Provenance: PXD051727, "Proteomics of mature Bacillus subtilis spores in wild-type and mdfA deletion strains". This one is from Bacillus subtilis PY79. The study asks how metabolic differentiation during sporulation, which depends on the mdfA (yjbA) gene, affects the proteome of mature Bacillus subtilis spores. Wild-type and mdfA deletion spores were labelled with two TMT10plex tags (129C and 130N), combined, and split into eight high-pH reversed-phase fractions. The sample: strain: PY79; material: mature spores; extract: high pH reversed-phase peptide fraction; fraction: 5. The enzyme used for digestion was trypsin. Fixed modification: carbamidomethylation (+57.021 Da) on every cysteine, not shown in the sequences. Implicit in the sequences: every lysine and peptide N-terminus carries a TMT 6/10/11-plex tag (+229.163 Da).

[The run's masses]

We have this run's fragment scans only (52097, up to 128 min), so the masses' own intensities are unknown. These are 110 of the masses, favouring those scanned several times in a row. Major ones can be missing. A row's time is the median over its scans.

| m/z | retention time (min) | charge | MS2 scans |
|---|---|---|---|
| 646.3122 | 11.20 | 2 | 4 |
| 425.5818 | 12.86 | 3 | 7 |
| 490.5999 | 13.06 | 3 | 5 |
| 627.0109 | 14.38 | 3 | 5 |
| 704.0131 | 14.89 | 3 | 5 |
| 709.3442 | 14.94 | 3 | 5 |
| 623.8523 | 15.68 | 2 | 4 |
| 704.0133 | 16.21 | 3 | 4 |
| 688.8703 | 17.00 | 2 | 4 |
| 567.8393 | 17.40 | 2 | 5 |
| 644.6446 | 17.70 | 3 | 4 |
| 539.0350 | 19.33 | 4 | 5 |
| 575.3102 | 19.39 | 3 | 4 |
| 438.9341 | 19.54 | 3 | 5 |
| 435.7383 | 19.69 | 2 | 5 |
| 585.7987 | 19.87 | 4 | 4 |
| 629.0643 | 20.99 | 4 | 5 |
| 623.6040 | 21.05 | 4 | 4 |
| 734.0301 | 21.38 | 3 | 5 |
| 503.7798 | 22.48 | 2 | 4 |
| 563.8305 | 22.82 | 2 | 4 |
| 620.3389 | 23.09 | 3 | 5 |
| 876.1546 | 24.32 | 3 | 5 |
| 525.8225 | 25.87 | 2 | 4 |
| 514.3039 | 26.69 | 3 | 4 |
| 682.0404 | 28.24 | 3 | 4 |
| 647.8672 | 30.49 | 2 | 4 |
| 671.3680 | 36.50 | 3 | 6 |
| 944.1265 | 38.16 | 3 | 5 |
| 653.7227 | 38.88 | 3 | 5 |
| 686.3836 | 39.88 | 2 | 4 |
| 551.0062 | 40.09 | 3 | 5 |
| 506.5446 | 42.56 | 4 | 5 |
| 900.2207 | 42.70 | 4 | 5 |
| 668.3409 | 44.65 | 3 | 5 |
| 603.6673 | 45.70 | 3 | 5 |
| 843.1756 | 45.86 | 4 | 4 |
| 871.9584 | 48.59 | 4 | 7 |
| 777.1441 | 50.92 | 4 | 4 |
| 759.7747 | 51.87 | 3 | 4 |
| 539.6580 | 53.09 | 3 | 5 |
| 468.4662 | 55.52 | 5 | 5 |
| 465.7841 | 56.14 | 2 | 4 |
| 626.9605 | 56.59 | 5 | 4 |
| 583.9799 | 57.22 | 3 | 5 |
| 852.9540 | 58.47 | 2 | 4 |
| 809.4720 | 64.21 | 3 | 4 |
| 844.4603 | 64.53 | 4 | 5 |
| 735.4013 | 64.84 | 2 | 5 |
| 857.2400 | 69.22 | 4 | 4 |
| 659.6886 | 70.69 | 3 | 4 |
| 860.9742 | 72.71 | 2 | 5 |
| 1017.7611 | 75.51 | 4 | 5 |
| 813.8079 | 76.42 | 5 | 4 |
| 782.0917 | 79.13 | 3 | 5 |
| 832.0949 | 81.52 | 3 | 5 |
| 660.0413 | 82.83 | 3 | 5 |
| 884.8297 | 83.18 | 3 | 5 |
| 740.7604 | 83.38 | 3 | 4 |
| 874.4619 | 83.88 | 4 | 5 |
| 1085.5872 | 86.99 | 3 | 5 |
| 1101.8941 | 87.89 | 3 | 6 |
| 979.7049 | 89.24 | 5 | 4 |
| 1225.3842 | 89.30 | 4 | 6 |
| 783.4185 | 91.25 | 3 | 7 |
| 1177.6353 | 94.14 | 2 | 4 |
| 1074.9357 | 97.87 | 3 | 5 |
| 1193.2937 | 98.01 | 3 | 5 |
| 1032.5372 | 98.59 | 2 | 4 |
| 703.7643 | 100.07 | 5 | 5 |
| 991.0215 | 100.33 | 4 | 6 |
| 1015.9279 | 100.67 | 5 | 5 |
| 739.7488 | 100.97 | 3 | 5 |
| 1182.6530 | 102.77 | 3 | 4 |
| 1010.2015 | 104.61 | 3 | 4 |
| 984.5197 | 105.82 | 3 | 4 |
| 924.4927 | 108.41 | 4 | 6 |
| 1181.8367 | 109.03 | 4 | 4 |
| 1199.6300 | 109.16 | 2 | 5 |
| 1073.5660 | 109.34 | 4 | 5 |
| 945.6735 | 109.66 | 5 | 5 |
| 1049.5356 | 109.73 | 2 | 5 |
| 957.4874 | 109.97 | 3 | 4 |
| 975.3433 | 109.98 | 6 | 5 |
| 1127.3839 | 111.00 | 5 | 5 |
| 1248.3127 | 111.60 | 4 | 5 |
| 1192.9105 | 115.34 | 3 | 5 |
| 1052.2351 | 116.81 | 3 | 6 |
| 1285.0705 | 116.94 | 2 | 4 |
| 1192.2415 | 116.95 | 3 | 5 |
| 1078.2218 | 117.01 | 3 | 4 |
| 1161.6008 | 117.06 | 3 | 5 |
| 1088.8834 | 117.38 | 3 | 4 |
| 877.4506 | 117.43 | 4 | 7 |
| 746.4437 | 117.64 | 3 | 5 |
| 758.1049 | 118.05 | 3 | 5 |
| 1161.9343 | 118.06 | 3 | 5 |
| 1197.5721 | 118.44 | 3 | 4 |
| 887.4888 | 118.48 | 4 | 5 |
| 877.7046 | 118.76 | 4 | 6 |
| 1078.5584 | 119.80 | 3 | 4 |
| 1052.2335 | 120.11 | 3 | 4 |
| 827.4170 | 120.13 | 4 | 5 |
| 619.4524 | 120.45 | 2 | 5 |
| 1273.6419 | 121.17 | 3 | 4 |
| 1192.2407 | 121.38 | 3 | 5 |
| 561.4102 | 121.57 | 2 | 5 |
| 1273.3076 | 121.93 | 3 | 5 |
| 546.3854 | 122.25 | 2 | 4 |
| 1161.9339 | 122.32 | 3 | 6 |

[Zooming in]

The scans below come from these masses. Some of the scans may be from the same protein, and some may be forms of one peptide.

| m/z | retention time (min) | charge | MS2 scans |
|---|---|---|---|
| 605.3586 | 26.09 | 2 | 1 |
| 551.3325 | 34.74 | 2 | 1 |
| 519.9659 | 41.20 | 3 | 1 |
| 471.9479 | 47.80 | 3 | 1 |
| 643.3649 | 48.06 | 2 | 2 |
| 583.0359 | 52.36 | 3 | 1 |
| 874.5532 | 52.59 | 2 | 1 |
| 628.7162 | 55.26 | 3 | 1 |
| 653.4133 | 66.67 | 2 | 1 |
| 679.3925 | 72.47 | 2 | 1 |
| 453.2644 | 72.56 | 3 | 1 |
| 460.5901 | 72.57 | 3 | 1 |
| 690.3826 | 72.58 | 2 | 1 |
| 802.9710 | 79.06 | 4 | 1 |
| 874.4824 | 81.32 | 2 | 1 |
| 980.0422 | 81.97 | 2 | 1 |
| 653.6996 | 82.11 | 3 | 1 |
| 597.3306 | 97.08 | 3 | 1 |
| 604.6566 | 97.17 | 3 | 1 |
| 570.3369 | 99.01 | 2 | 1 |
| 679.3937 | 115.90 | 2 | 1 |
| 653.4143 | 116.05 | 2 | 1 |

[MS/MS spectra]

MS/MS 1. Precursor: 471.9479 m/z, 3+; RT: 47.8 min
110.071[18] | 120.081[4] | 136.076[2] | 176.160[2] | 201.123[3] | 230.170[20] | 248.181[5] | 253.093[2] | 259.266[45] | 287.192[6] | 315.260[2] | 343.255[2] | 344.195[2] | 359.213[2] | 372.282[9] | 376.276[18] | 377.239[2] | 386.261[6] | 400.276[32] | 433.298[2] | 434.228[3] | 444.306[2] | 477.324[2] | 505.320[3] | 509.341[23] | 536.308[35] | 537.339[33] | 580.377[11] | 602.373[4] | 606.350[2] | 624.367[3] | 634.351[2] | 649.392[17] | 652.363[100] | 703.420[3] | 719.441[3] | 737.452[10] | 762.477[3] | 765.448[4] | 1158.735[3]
Suggested sequence: GLHDIICK (99%)
Fragment ions:
110.071  immonium H
230.170  cleaved tag
253.093  internal HD
287.192  b1
372.282  a2
376.276  y1
400.276  b2
509.341  a3
536.308  y2
537.339  b3
624.367  a4
634.351  b4-H2O
649.392  y3
652.363  b4
737.452  a5
762.477  y4
765.448  b5

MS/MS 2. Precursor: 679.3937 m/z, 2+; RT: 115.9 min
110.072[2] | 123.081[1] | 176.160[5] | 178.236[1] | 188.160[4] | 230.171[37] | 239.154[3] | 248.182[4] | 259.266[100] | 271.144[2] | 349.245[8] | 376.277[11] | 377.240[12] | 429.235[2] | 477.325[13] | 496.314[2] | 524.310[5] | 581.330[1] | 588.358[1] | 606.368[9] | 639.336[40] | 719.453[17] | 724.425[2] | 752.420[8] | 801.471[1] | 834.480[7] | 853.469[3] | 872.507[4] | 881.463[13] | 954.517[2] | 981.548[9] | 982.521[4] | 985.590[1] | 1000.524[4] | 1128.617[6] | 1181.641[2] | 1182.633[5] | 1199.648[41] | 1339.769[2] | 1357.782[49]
Suggested sequence: FFDIETK (99%)
Fragment ions:
230.171  cleaved tag
349.245  a1
376.277  y1
377.240  b1
477.325  y2
496.314  a2
524.310  b2
588.358  y3-H2O
606.368  y3
639.336  b3
719.453  y4
724.425  a4
752.420  b4
834.480  y5
853.469  a5
881.463  b5
981.548  y6
1357.782  parent

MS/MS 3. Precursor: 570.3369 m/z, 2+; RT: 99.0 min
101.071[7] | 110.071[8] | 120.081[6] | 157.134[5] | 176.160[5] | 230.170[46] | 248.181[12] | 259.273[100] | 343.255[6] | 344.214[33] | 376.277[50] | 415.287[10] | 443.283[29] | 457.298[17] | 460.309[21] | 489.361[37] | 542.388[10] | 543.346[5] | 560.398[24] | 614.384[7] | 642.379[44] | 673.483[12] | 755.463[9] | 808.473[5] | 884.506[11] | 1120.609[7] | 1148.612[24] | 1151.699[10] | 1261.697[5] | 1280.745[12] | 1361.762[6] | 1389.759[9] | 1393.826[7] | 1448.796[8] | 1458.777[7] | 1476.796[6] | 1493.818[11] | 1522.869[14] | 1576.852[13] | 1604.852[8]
Suggested sequence: no peptide assigned

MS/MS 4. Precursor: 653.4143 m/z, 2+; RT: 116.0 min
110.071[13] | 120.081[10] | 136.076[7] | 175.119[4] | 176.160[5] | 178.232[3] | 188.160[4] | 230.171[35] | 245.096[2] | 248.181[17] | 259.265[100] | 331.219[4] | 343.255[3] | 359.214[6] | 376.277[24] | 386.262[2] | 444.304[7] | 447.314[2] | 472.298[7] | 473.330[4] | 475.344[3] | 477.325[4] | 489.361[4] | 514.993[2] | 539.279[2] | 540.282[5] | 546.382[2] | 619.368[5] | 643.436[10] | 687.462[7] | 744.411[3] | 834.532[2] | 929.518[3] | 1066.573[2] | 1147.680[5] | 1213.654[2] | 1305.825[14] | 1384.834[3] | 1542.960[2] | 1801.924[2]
Suggested sequence: EIFPITK (99%)
Fragment ions:
120.081  immonium F
230.171  cleaved tag
331.219  a1
359.214  b1
376.277  y1
444.304  a2
472.298  b2
477.325  y2
619.368  b3
687.462  y4
834.532  y5
1305.825  parent

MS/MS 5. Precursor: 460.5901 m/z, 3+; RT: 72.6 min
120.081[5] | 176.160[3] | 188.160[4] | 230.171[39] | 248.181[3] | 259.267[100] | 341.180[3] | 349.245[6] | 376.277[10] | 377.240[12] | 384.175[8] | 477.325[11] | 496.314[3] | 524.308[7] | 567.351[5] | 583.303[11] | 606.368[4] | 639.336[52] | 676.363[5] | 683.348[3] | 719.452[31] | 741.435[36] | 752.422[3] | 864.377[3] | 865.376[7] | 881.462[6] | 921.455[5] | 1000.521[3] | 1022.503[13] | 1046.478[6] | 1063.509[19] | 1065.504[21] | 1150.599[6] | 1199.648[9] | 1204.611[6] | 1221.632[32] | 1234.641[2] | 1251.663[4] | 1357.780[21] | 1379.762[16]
Against scan 2, this peptide measures about 21.98 Da heavier. Shared peaks include scan 2's b1, b2, b3, b4, y1 and y2. Shifted by that mass: that scan's y4 to 741.435.
Suggested sequence: FFDIETK, carrying a sodium ion in place of a proton (+21.982 Da) at an undetermined site (90%)
Fragment ions:
120.081  immonium F
230.171  cleaved tag
349.245  a1
376.277  y1
377.240  b1
477.325  y2
496.314  a2
524.308  b2
639.336  b3
741.435  y4
752.422  b4
1379.762  parent

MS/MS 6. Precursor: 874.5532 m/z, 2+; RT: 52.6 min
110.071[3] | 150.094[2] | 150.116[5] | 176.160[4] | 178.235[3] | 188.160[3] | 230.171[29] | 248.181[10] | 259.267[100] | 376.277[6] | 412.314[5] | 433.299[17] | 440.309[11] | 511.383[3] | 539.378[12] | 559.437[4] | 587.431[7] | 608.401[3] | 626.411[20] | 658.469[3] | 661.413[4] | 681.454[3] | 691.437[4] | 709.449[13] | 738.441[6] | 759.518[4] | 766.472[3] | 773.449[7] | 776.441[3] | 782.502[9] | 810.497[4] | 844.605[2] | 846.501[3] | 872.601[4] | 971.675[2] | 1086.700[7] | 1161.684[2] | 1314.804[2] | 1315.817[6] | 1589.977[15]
Suggested sequence: KATLVDIDGK isolated at M+1 (99%)
Fragment ions:
230.171  cleaved tag
376.277  y1
433.299  y2
559.437  a1
587.431  b1
658.469  b2
661.413  y4
759.518  b3
776.441  y5
844.605  a4
872.601  b4
971.675  b5
1086.700  b6
1314.804  b8
1315.817  b8+i

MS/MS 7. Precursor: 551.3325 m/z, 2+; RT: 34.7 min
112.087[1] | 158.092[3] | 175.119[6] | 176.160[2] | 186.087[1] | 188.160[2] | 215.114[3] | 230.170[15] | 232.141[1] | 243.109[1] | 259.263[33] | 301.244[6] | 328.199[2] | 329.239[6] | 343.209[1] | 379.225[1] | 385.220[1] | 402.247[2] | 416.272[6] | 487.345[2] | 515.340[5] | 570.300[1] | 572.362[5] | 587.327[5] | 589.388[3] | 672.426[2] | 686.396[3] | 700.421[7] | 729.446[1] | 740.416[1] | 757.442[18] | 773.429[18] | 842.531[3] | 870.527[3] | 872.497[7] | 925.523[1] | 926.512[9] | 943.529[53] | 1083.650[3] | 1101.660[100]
Suggested sequence: VSVGQGIGR (99%)
Fragment ions:
112.087  immonium R-NH3
158.092  y1-NH3
175.119  y1
215.114  y2-NH3
230.170  cleaved tag
232.141  y2
243.109  internal GQG
301.244  a1
328.199  y3-NH3
329.239  b1
385.220  y4-NH3
402.247  y4
416.272  b2
487.345  a3
515.340  b3
570.300  y6-NH3
572.362  b4
587.327  y6
672.426  a5
686.396  y7
700.421  b5
729.446  a6
740.416  b6-NH3
757.442  b6
773.429  y8
842.531  a7
870.527  b7
1101.660  parent

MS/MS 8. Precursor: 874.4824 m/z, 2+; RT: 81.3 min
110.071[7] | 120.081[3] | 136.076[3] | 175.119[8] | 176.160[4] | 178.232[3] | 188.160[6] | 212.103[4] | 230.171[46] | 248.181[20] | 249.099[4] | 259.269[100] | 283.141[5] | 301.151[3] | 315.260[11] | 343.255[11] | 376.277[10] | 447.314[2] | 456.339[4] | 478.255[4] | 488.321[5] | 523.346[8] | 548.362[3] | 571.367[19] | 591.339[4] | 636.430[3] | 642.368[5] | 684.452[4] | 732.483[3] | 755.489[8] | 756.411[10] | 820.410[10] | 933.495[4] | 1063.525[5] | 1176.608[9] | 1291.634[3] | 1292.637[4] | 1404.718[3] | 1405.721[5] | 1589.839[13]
Suggested sequence: ILDLACGTGEISIR isolated at M+1 (99%)
Fragment ions:
175.119  y1
230.171  cleaved tag
315.260  a1
343.255  b1
456.339  b2
488.321  y4
571.367  b3
684.452  b4
755.489  b5
1063.525  y10
1176.608  y11
1291.634  y12
1292.637  y12+i
1404.718  y13
1405.721  y13+i

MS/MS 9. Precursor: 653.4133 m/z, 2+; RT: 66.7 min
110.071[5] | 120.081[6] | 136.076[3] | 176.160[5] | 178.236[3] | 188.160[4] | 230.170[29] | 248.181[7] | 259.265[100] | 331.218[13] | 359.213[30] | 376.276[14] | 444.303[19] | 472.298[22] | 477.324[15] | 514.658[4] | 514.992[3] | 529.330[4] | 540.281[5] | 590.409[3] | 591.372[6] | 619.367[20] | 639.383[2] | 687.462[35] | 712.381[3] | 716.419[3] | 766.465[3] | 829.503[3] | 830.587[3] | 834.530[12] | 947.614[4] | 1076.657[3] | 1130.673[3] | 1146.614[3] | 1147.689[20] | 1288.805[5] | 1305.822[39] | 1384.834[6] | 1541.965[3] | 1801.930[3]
Same precursor as scan 4, but 49 min earlier. Recurring here: that scan's b1, b2, b3, y1, y2, y4 and y5.
Suggested sequence: EIFPITK (99%)
Fragment ions:
120.081  immonium F
230.170  cleaved tag
331.218  a1
359.213  b1
376.276  y1
444.303  a2
472.298  b2
477.324  y2
590.409  y3
591.372  a3
619.367  b3
687.462  y4
716.419  b4
829.503  b5
834.530  y5
947.614  y6
1305.822  parent

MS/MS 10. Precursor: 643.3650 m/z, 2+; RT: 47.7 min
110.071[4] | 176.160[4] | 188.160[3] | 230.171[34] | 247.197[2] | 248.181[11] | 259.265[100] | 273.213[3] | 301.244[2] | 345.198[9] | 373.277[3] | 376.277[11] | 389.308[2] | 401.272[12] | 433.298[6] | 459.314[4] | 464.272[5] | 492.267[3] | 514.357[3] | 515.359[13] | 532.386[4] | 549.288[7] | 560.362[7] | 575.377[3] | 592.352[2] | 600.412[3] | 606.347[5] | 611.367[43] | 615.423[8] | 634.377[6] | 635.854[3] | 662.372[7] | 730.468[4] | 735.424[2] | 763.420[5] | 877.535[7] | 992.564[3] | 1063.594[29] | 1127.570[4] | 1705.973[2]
Suggested sequence: N[Deamidated]FGITM[Oxidation]K (90%)
Fragment ions:
230.171  cleaved tag
345.198  b1
376.277  y1
459.314  y2-CH4SO
464.272  a2
492.267  b2
549.288  b3
560.362  y3-CH4SO
606.347  y3-H2O
611.367  parent-CH4SO^2
634.377  a4
662.372  b4
730.468  y5-CH4SO
735.424  a5
763.420  b5
877.535  y6-CH4SO

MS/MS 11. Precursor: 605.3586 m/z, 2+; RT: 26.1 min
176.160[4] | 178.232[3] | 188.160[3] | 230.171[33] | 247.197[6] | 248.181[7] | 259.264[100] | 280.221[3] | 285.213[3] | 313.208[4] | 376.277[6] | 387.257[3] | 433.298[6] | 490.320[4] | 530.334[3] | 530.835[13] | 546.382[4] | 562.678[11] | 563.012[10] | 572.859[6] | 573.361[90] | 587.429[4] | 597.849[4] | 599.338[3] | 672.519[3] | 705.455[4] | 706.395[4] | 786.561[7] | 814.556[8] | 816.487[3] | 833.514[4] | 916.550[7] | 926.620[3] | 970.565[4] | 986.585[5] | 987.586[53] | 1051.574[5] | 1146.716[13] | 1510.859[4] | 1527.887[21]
Suggested sequence: M[Oxidation]QGTLGK isolated at M+1 (45%)
Fragment ions:
230.171  cleaved tag
376.277  y1
433.298  y2
546.382  y3
572.859  parent-CH4SO^2
573.361  parent-CH4SO^2+i
599.338  b4-CH4SO

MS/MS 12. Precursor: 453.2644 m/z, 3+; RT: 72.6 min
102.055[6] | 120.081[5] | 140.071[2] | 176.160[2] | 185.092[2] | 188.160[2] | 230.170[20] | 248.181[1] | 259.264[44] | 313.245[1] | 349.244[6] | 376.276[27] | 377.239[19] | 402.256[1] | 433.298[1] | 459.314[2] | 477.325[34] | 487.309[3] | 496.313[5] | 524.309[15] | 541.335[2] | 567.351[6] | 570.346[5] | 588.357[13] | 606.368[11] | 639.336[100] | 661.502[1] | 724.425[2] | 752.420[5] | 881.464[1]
Same neutral mass as scan 2, at another charge, but 43 min earlier. Recurring here: scan 2's b1, b2, b3, b4, b5, y1, y2 and y3.
Suggested sequence: FFDIETK (99%)
Fragment ions:
102.055  immonium E
120.081  immonium F
230.170  cleaved tag
349.244  a1
376.276  y1
377.239  b1
459.314  y2-H2O
477.325  y2
496.313  a2
524.309  b2
588.357  y3-H2O
606.368  y3
639.336  b3
724.425  a4
752.420  b4
881.464  b5

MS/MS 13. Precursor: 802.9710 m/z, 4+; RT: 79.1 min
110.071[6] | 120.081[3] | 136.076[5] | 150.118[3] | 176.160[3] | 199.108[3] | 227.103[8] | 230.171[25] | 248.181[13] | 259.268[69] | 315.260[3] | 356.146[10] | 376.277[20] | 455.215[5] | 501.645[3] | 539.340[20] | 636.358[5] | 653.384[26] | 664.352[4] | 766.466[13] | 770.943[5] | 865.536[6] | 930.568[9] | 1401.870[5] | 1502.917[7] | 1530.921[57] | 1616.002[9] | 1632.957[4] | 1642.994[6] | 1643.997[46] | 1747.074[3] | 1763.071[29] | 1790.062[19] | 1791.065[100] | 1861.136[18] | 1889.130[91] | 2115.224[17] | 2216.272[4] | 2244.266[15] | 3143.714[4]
Suggested sequence: VEKDKNEIFVPEEVVINYK (99%)
Fragment ions:
120.081  immonium F
136.076  immonium Y
199.108  internal PE-CO
227.103  internal PE
230.171  cleaved tag
356.146  internal PEE
376.277  y1
455.215  internal VPEE
539.340  y2
636.358  y3-NH3
653.384  y3
766.466  y4
865.536  y5
930.568  b4
1401.870  b6
1502.917  a7
1530.921  b7
1616.002  a8
1643.997  b8
1763.071  a9
1791.065  b9

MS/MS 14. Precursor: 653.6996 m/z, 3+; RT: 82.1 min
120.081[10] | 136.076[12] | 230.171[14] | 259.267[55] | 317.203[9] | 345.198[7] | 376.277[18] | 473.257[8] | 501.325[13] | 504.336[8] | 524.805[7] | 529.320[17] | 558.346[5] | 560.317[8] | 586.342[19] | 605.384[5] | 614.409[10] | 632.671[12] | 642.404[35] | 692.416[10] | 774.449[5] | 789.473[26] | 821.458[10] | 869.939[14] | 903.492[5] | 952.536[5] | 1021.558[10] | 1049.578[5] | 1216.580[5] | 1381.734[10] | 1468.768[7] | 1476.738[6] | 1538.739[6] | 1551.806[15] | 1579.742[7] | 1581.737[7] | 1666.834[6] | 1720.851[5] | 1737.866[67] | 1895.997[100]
Suggested sequence: DLALFYSVESTQK (99%)
Fragment ions:
120.081  immonium F
136.076  immonium Y
230.171  cleaved tag
317.203  a1
345.198  b1
376.277  y1
501.325  a3
504.336  y2
529.320  b3
605.384  y3
614.409  a4
642.404  b4
692.416  y4
789.473  b5
821.458  y5
952.536  b6
1021.558  b7-H2O

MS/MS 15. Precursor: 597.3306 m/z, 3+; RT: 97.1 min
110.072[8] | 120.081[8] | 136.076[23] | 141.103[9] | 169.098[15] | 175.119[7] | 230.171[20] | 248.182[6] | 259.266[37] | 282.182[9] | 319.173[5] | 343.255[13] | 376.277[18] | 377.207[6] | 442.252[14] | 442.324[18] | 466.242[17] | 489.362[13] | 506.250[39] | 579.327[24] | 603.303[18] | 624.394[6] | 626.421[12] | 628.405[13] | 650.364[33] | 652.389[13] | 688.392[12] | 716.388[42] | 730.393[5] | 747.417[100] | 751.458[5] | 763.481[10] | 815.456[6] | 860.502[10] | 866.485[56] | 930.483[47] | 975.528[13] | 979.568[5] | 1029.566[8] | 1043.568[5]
Suggested sequence: M[Oxidation]EPLVDLPALFSGR (99%)
Fragment ions:
120.081  immonium F
141.103  internal PA-CO
169.098  internal PA
175.119  y1
230.171  cleaved tag
282.182  internal LPA
319.173  y3
377.207  b1
442.252  b2-CH4SO
466.242  y4
506.250  b2
579.327  y5
603.303  b3
650.364  y6
652.389  b4-CH4SO
688.392  a4
716.388  b4
730.393  y7-NH3
747.417  y7
751.458  b5-CH4SO
815.456  b5
860.502  y8
866.485  b6-CH4SO
930.483  b6
975.528  y9
979.568  b7-CH4SO
1043.568  b7

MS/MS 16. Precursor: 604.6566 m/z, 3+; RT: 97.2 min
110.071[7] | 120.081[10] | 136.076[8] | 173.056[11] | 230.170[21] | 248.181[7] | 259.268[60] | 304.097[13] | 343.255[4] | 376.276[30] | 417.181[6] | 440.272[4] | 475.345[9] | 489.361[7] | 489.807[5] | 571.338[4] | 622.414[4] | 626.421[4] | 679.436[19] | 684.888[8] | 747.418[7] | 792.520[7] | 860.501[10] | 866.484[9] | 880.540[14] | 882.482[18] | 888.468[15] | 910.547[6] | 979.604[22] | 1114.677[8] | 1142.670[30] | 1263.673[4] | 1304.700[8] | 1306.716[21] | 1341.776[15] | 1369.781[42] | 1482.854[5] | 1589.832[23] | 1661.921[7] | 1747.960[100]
Suggested sequence: M[Oxidation]EPLVDLPALFSGR with a sodium ion in place of a proton (+21.982 Da) (unlocalised) (40%)
Fragment ions:
120.081  immonium F
230.170  cleaved tag
747.418  y7
860.501  y8
888.468  b6-CH4SO
1306.716  y12

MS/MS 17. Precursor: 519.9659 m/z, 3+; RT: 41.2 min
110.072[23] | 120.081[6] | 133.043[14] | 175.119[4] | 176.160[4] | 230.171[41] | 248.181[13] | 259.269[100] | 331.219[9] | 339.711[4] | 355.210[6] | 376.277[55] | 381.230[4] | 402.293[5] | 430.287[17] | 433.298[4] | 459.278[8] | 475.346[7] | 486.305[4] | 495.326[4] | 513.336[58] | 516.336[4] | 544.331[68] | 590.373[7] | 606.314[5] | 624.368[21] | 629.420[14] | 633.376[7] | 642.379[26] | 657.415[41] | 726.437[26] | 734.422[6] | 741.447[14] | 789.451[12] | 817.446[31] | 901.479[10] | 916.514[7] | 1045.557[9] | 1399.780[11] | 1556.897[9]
Suggested sequence: TVNLCVEHK (99%)
Fragment ions:
110.072  immonium H
133.043  immonium C(cam)
230.171  cleaved tag
331.219  b1
376.277  y1
402.293  a2
430.287  b2
495.326  y2-H2O
513.336  y2
516.336  a3
544.331  b3
624.368  y3-H2O
629.420  a4
642.379  y3
657.415  b4
741.447  y4
789.451  a5
817.446  b5
901.479  y5
916.514  b6
1045.557  b7

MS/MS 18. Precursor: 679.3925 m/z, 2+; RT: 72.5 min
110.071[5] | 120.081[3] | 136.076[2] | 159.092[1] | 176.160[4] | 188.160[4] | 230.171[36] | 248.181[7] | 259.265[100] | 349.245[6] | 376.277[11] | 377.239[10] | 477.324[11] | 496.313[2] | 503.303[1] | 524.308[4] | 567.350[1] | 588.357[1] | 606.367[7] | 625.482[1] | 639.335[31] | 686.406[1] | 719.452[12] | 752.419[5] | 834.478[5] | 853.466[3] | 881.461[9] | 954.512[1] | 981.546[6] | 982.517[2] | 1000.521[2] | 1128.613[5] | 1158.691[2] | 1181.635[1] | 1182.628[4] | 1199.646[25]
Same neutral mass as scan 12, at another charge and at about the same time. Recurring here: that scan's b1, b2, b3, b4, b5, y1, y2 and y3.
Suggested sequence: FFDIETK (99%)
Fragment ions:
120.081  immonium F
230.171  cleaved tag
349.245  a1
376.277  y1
377.239  b1
477.324  y2
496.313  a2
524.308  b2
588.357  y3-H2O
606.367  y3
639.335  b3
719.452  y4
752.419  b4
834.478  y5
853.466  a5
881.461  b5
954.512  a6
981.546  y6
982.517  b6

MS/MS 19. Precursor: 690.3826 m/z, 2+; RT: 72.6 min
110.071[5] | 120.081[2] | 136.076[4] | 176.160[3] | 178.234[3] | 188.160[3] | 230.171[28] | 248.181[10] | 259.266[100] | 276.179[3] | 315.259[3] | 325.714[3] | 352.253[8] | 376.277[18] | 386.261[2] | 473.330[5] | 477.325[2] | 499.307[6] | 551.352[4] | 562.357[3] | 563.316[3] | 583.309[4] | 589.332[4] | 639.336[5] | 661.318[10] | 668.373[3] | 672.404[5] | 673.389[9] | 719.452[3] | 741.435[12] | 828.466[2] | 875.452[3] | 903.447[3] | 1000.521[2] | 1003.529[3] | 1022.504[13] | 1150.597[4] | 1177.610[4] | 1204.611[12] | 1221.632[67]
Suggested sequence: FFDIETK plus a sodium ion in place of a proton (+21.982 Da), site not determined (40%)
Fragment ions:
120.081  immonium F
230.171  cleaved tag
376.277  y1
477.325  y2
639.336  b3
741.435  y4
875.452  a5
903.447  b5
1003.529  y6

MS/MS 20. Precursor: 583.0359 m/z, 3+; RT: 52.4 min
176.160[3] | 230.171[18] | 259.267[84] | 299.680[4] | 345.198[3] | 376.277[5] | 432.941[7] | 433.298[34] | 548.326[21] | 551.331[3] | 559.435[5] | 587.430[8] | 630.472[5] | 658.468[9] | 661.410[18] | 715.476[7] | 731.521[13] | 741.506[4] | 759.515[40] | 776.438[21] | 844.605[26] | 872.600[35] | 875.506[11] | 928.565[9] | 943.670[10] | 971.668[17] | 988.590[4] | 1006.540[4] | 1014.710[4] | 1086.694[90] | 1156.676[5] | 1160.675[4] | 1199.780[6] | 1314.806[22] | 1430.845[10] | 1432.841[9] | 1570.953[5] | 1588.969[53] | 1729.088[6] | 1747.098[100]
Suggested sequence: KATLVDIDGK (99%)
Fragment ions:
230.171  cleaved tag
376.277  y1
433.298  y2
548.326  y3
559.435  a1
587.430  b1
630.472  a2
658.468  b2
661.410  y4
731.521  a3
741.506  b3-H2O
759.515  b3
776.438  y5
844.605  a4
872.600  b4
875.506  y6
943.670  a5
971.668  b5
988.590  y7
1086.694  b6
1160.675  y9
1199.780  b7
1314.806  b8
1747.098  parent

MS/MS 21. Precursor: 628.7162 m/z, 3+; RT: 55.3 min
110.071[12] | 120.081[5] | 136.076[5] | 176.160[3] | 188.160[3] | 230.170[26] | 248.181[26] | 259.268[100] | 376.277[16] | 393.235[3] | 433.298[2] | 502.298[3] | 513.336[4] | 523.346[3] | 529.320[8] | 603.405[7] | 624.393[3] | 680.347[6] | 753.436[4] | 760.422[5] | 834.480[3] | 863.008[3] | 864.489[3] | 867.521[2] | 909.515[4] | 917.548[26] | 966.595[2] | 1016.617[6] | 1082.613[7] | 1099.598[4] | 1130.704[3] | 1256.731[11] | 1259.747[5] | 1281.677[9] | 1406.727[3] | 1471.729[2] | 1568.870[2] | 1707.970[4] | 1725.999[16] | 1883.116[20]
Suggested sequence: TKNDVIETFK isolated at M+2 (99%)
Fragment ions:
120.081  immonium F
230.170  cleaved tag
376.277  y1
523.346  y2
624.393  y3
753.436  y4
917.548  b4
1016.617  b5

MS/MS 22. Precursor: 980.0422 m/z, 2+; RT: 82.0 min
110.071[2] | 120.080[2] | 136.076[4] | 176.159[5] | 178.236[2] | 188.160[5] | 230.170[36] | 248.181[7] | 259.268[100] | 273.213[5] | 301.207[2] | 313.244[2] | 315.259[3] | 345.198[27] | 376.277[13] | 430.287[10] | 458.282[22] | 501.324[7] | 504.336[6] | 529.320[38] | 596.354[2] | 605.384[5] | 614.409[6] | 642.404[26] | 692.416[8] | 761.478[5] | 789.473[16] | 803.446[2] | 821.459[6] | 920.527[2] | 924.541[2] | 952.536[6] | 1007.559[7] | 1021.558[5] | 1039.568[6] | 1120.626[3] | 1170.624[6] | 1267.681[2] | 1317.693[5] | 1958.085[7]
The same neutral mass as scan 14, at another charge and at about the same time. Recurring here: scan 14's b4, b5, b6, y1, y2, y3, y4 and y5.
Suggested sequence: DLALFYSVESTQK (99%)
Fragment ions:
120.080  immonium F
136.076  immonium Y
230.170  cleaved tag
345.198  b1
376.277  y1
430.287  a2
458.282  b2
501.324  a3
504.336  y2
529.320  b3
605.384  y3
614.409  a4
642.404  b4
692.416  y4
761.478  a5
789.473  b5
803.446  y5-H2O
821.459  y5
920.527  y6
924.541  a6
952.536  b6
1007.559  y7
1021.558  b7-H2O
1039.568  b7
1120.626  b8-H2O
1170.624  y8
1267.681  b9
1317.693  y9

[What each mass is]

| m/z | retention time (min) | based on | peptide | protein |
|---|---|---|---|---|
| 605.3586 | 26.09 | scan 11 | M[Oxidation]QGTLGK isolated at M+1 (only a guess) | yxaI, if the peptide is right |
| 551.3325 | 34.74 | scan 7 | VSVGQGIGR | yxaI |
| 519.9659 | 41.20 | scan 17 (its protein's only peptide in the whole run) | TVNLCVEHK | ydbB (rests on one peptide) |
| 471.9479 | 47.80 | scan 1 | GLHDIICK | yxaI |
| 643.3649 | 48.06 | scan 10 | N[Deamidated]FGITM[Oxidation]K | speE |
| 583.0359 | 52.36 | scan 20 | KATLVDIDGK | speE |
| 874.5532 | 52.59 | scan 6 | KATLVDIDGK isolated at M+1 | speE |
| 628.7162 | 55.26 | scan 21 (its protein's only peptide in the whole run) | TKNDVIETFK isolated at M+2 | yqeM (rests on one peptide) |
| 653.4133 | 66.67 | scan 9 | EIFPITK | speE |
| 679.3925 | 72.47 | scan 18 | FFDIETK | speE |
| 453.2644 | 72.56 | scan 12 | FFDIETK | speE |
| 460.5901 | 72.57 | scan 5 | FFDIETK plus a sodium ion in place of a proton (+21.982 Da), site not determined | speE |
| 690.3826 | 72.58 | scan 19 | FFDIETK with a sodium ion in place of a proton (+21.982 Da) (unlocalised) (only a guess) | speE, if the peptide is right |
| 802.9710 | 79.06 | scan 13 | VEKDKNEIFVPEEVVINYK | yaaC |
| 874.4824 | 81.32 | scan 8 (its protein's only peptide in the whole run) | ILDLACGTGEISIR isolated at M+1 | yqeM (rests on one peptide) |
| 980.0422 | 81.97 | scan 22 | DLALFYSVESTQK | yaaC |
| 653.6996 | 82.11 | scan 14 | DLALFYSVESTQK | yaaC |
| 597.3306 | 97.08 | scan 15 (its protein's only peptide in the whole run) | M[Oxidation]EPLVDLPALFSGR | resC (rests on one peptide) |
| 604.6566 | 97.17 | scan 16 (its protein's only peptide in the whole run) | M[Oxidation]EPLVDLPALFSGR and a sodium ion in place of a proton (+21.982 Da), position not fixed by the fragments (only a guess) | resC, if the peptide is right (rests on one peptide) |
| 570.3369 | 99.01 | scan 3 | no label | - |
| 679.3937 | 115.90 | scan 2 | FFDIETK | speE |
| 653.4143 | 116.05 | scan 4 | EIFPITK | speE |

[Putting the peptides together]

- Scans 1 and 7: 2 peptides of Uncharacterized protein YxaI (yxaI, P42108). These scans cover residues 105-113 and 138-145 of its 151 residues. Scan 11 may belong here too.
- Scans 2, 4, 5, 6, 9, 10, 12, 18 and 20: 4 peptides of Polyamine aminopropyltransferase (speE, P70998). These scans cover residues 13-19, 102-111, 209-215 and 248-254 of its 276 residues. Scan 19 may belong here too.
- Scans 8 and 21: 2 peptides of Putative methyltransferase YqeM (yqeM, P54458). These scans cover residues 36-49 and 112-121 of its 247 residues.
- Scans 13, 14 and 22: 2 peptides of Uncharacterized protein YaaC (yaaC, P37526). These scans cover residues 8-20 and 172-190 of its 315 residues.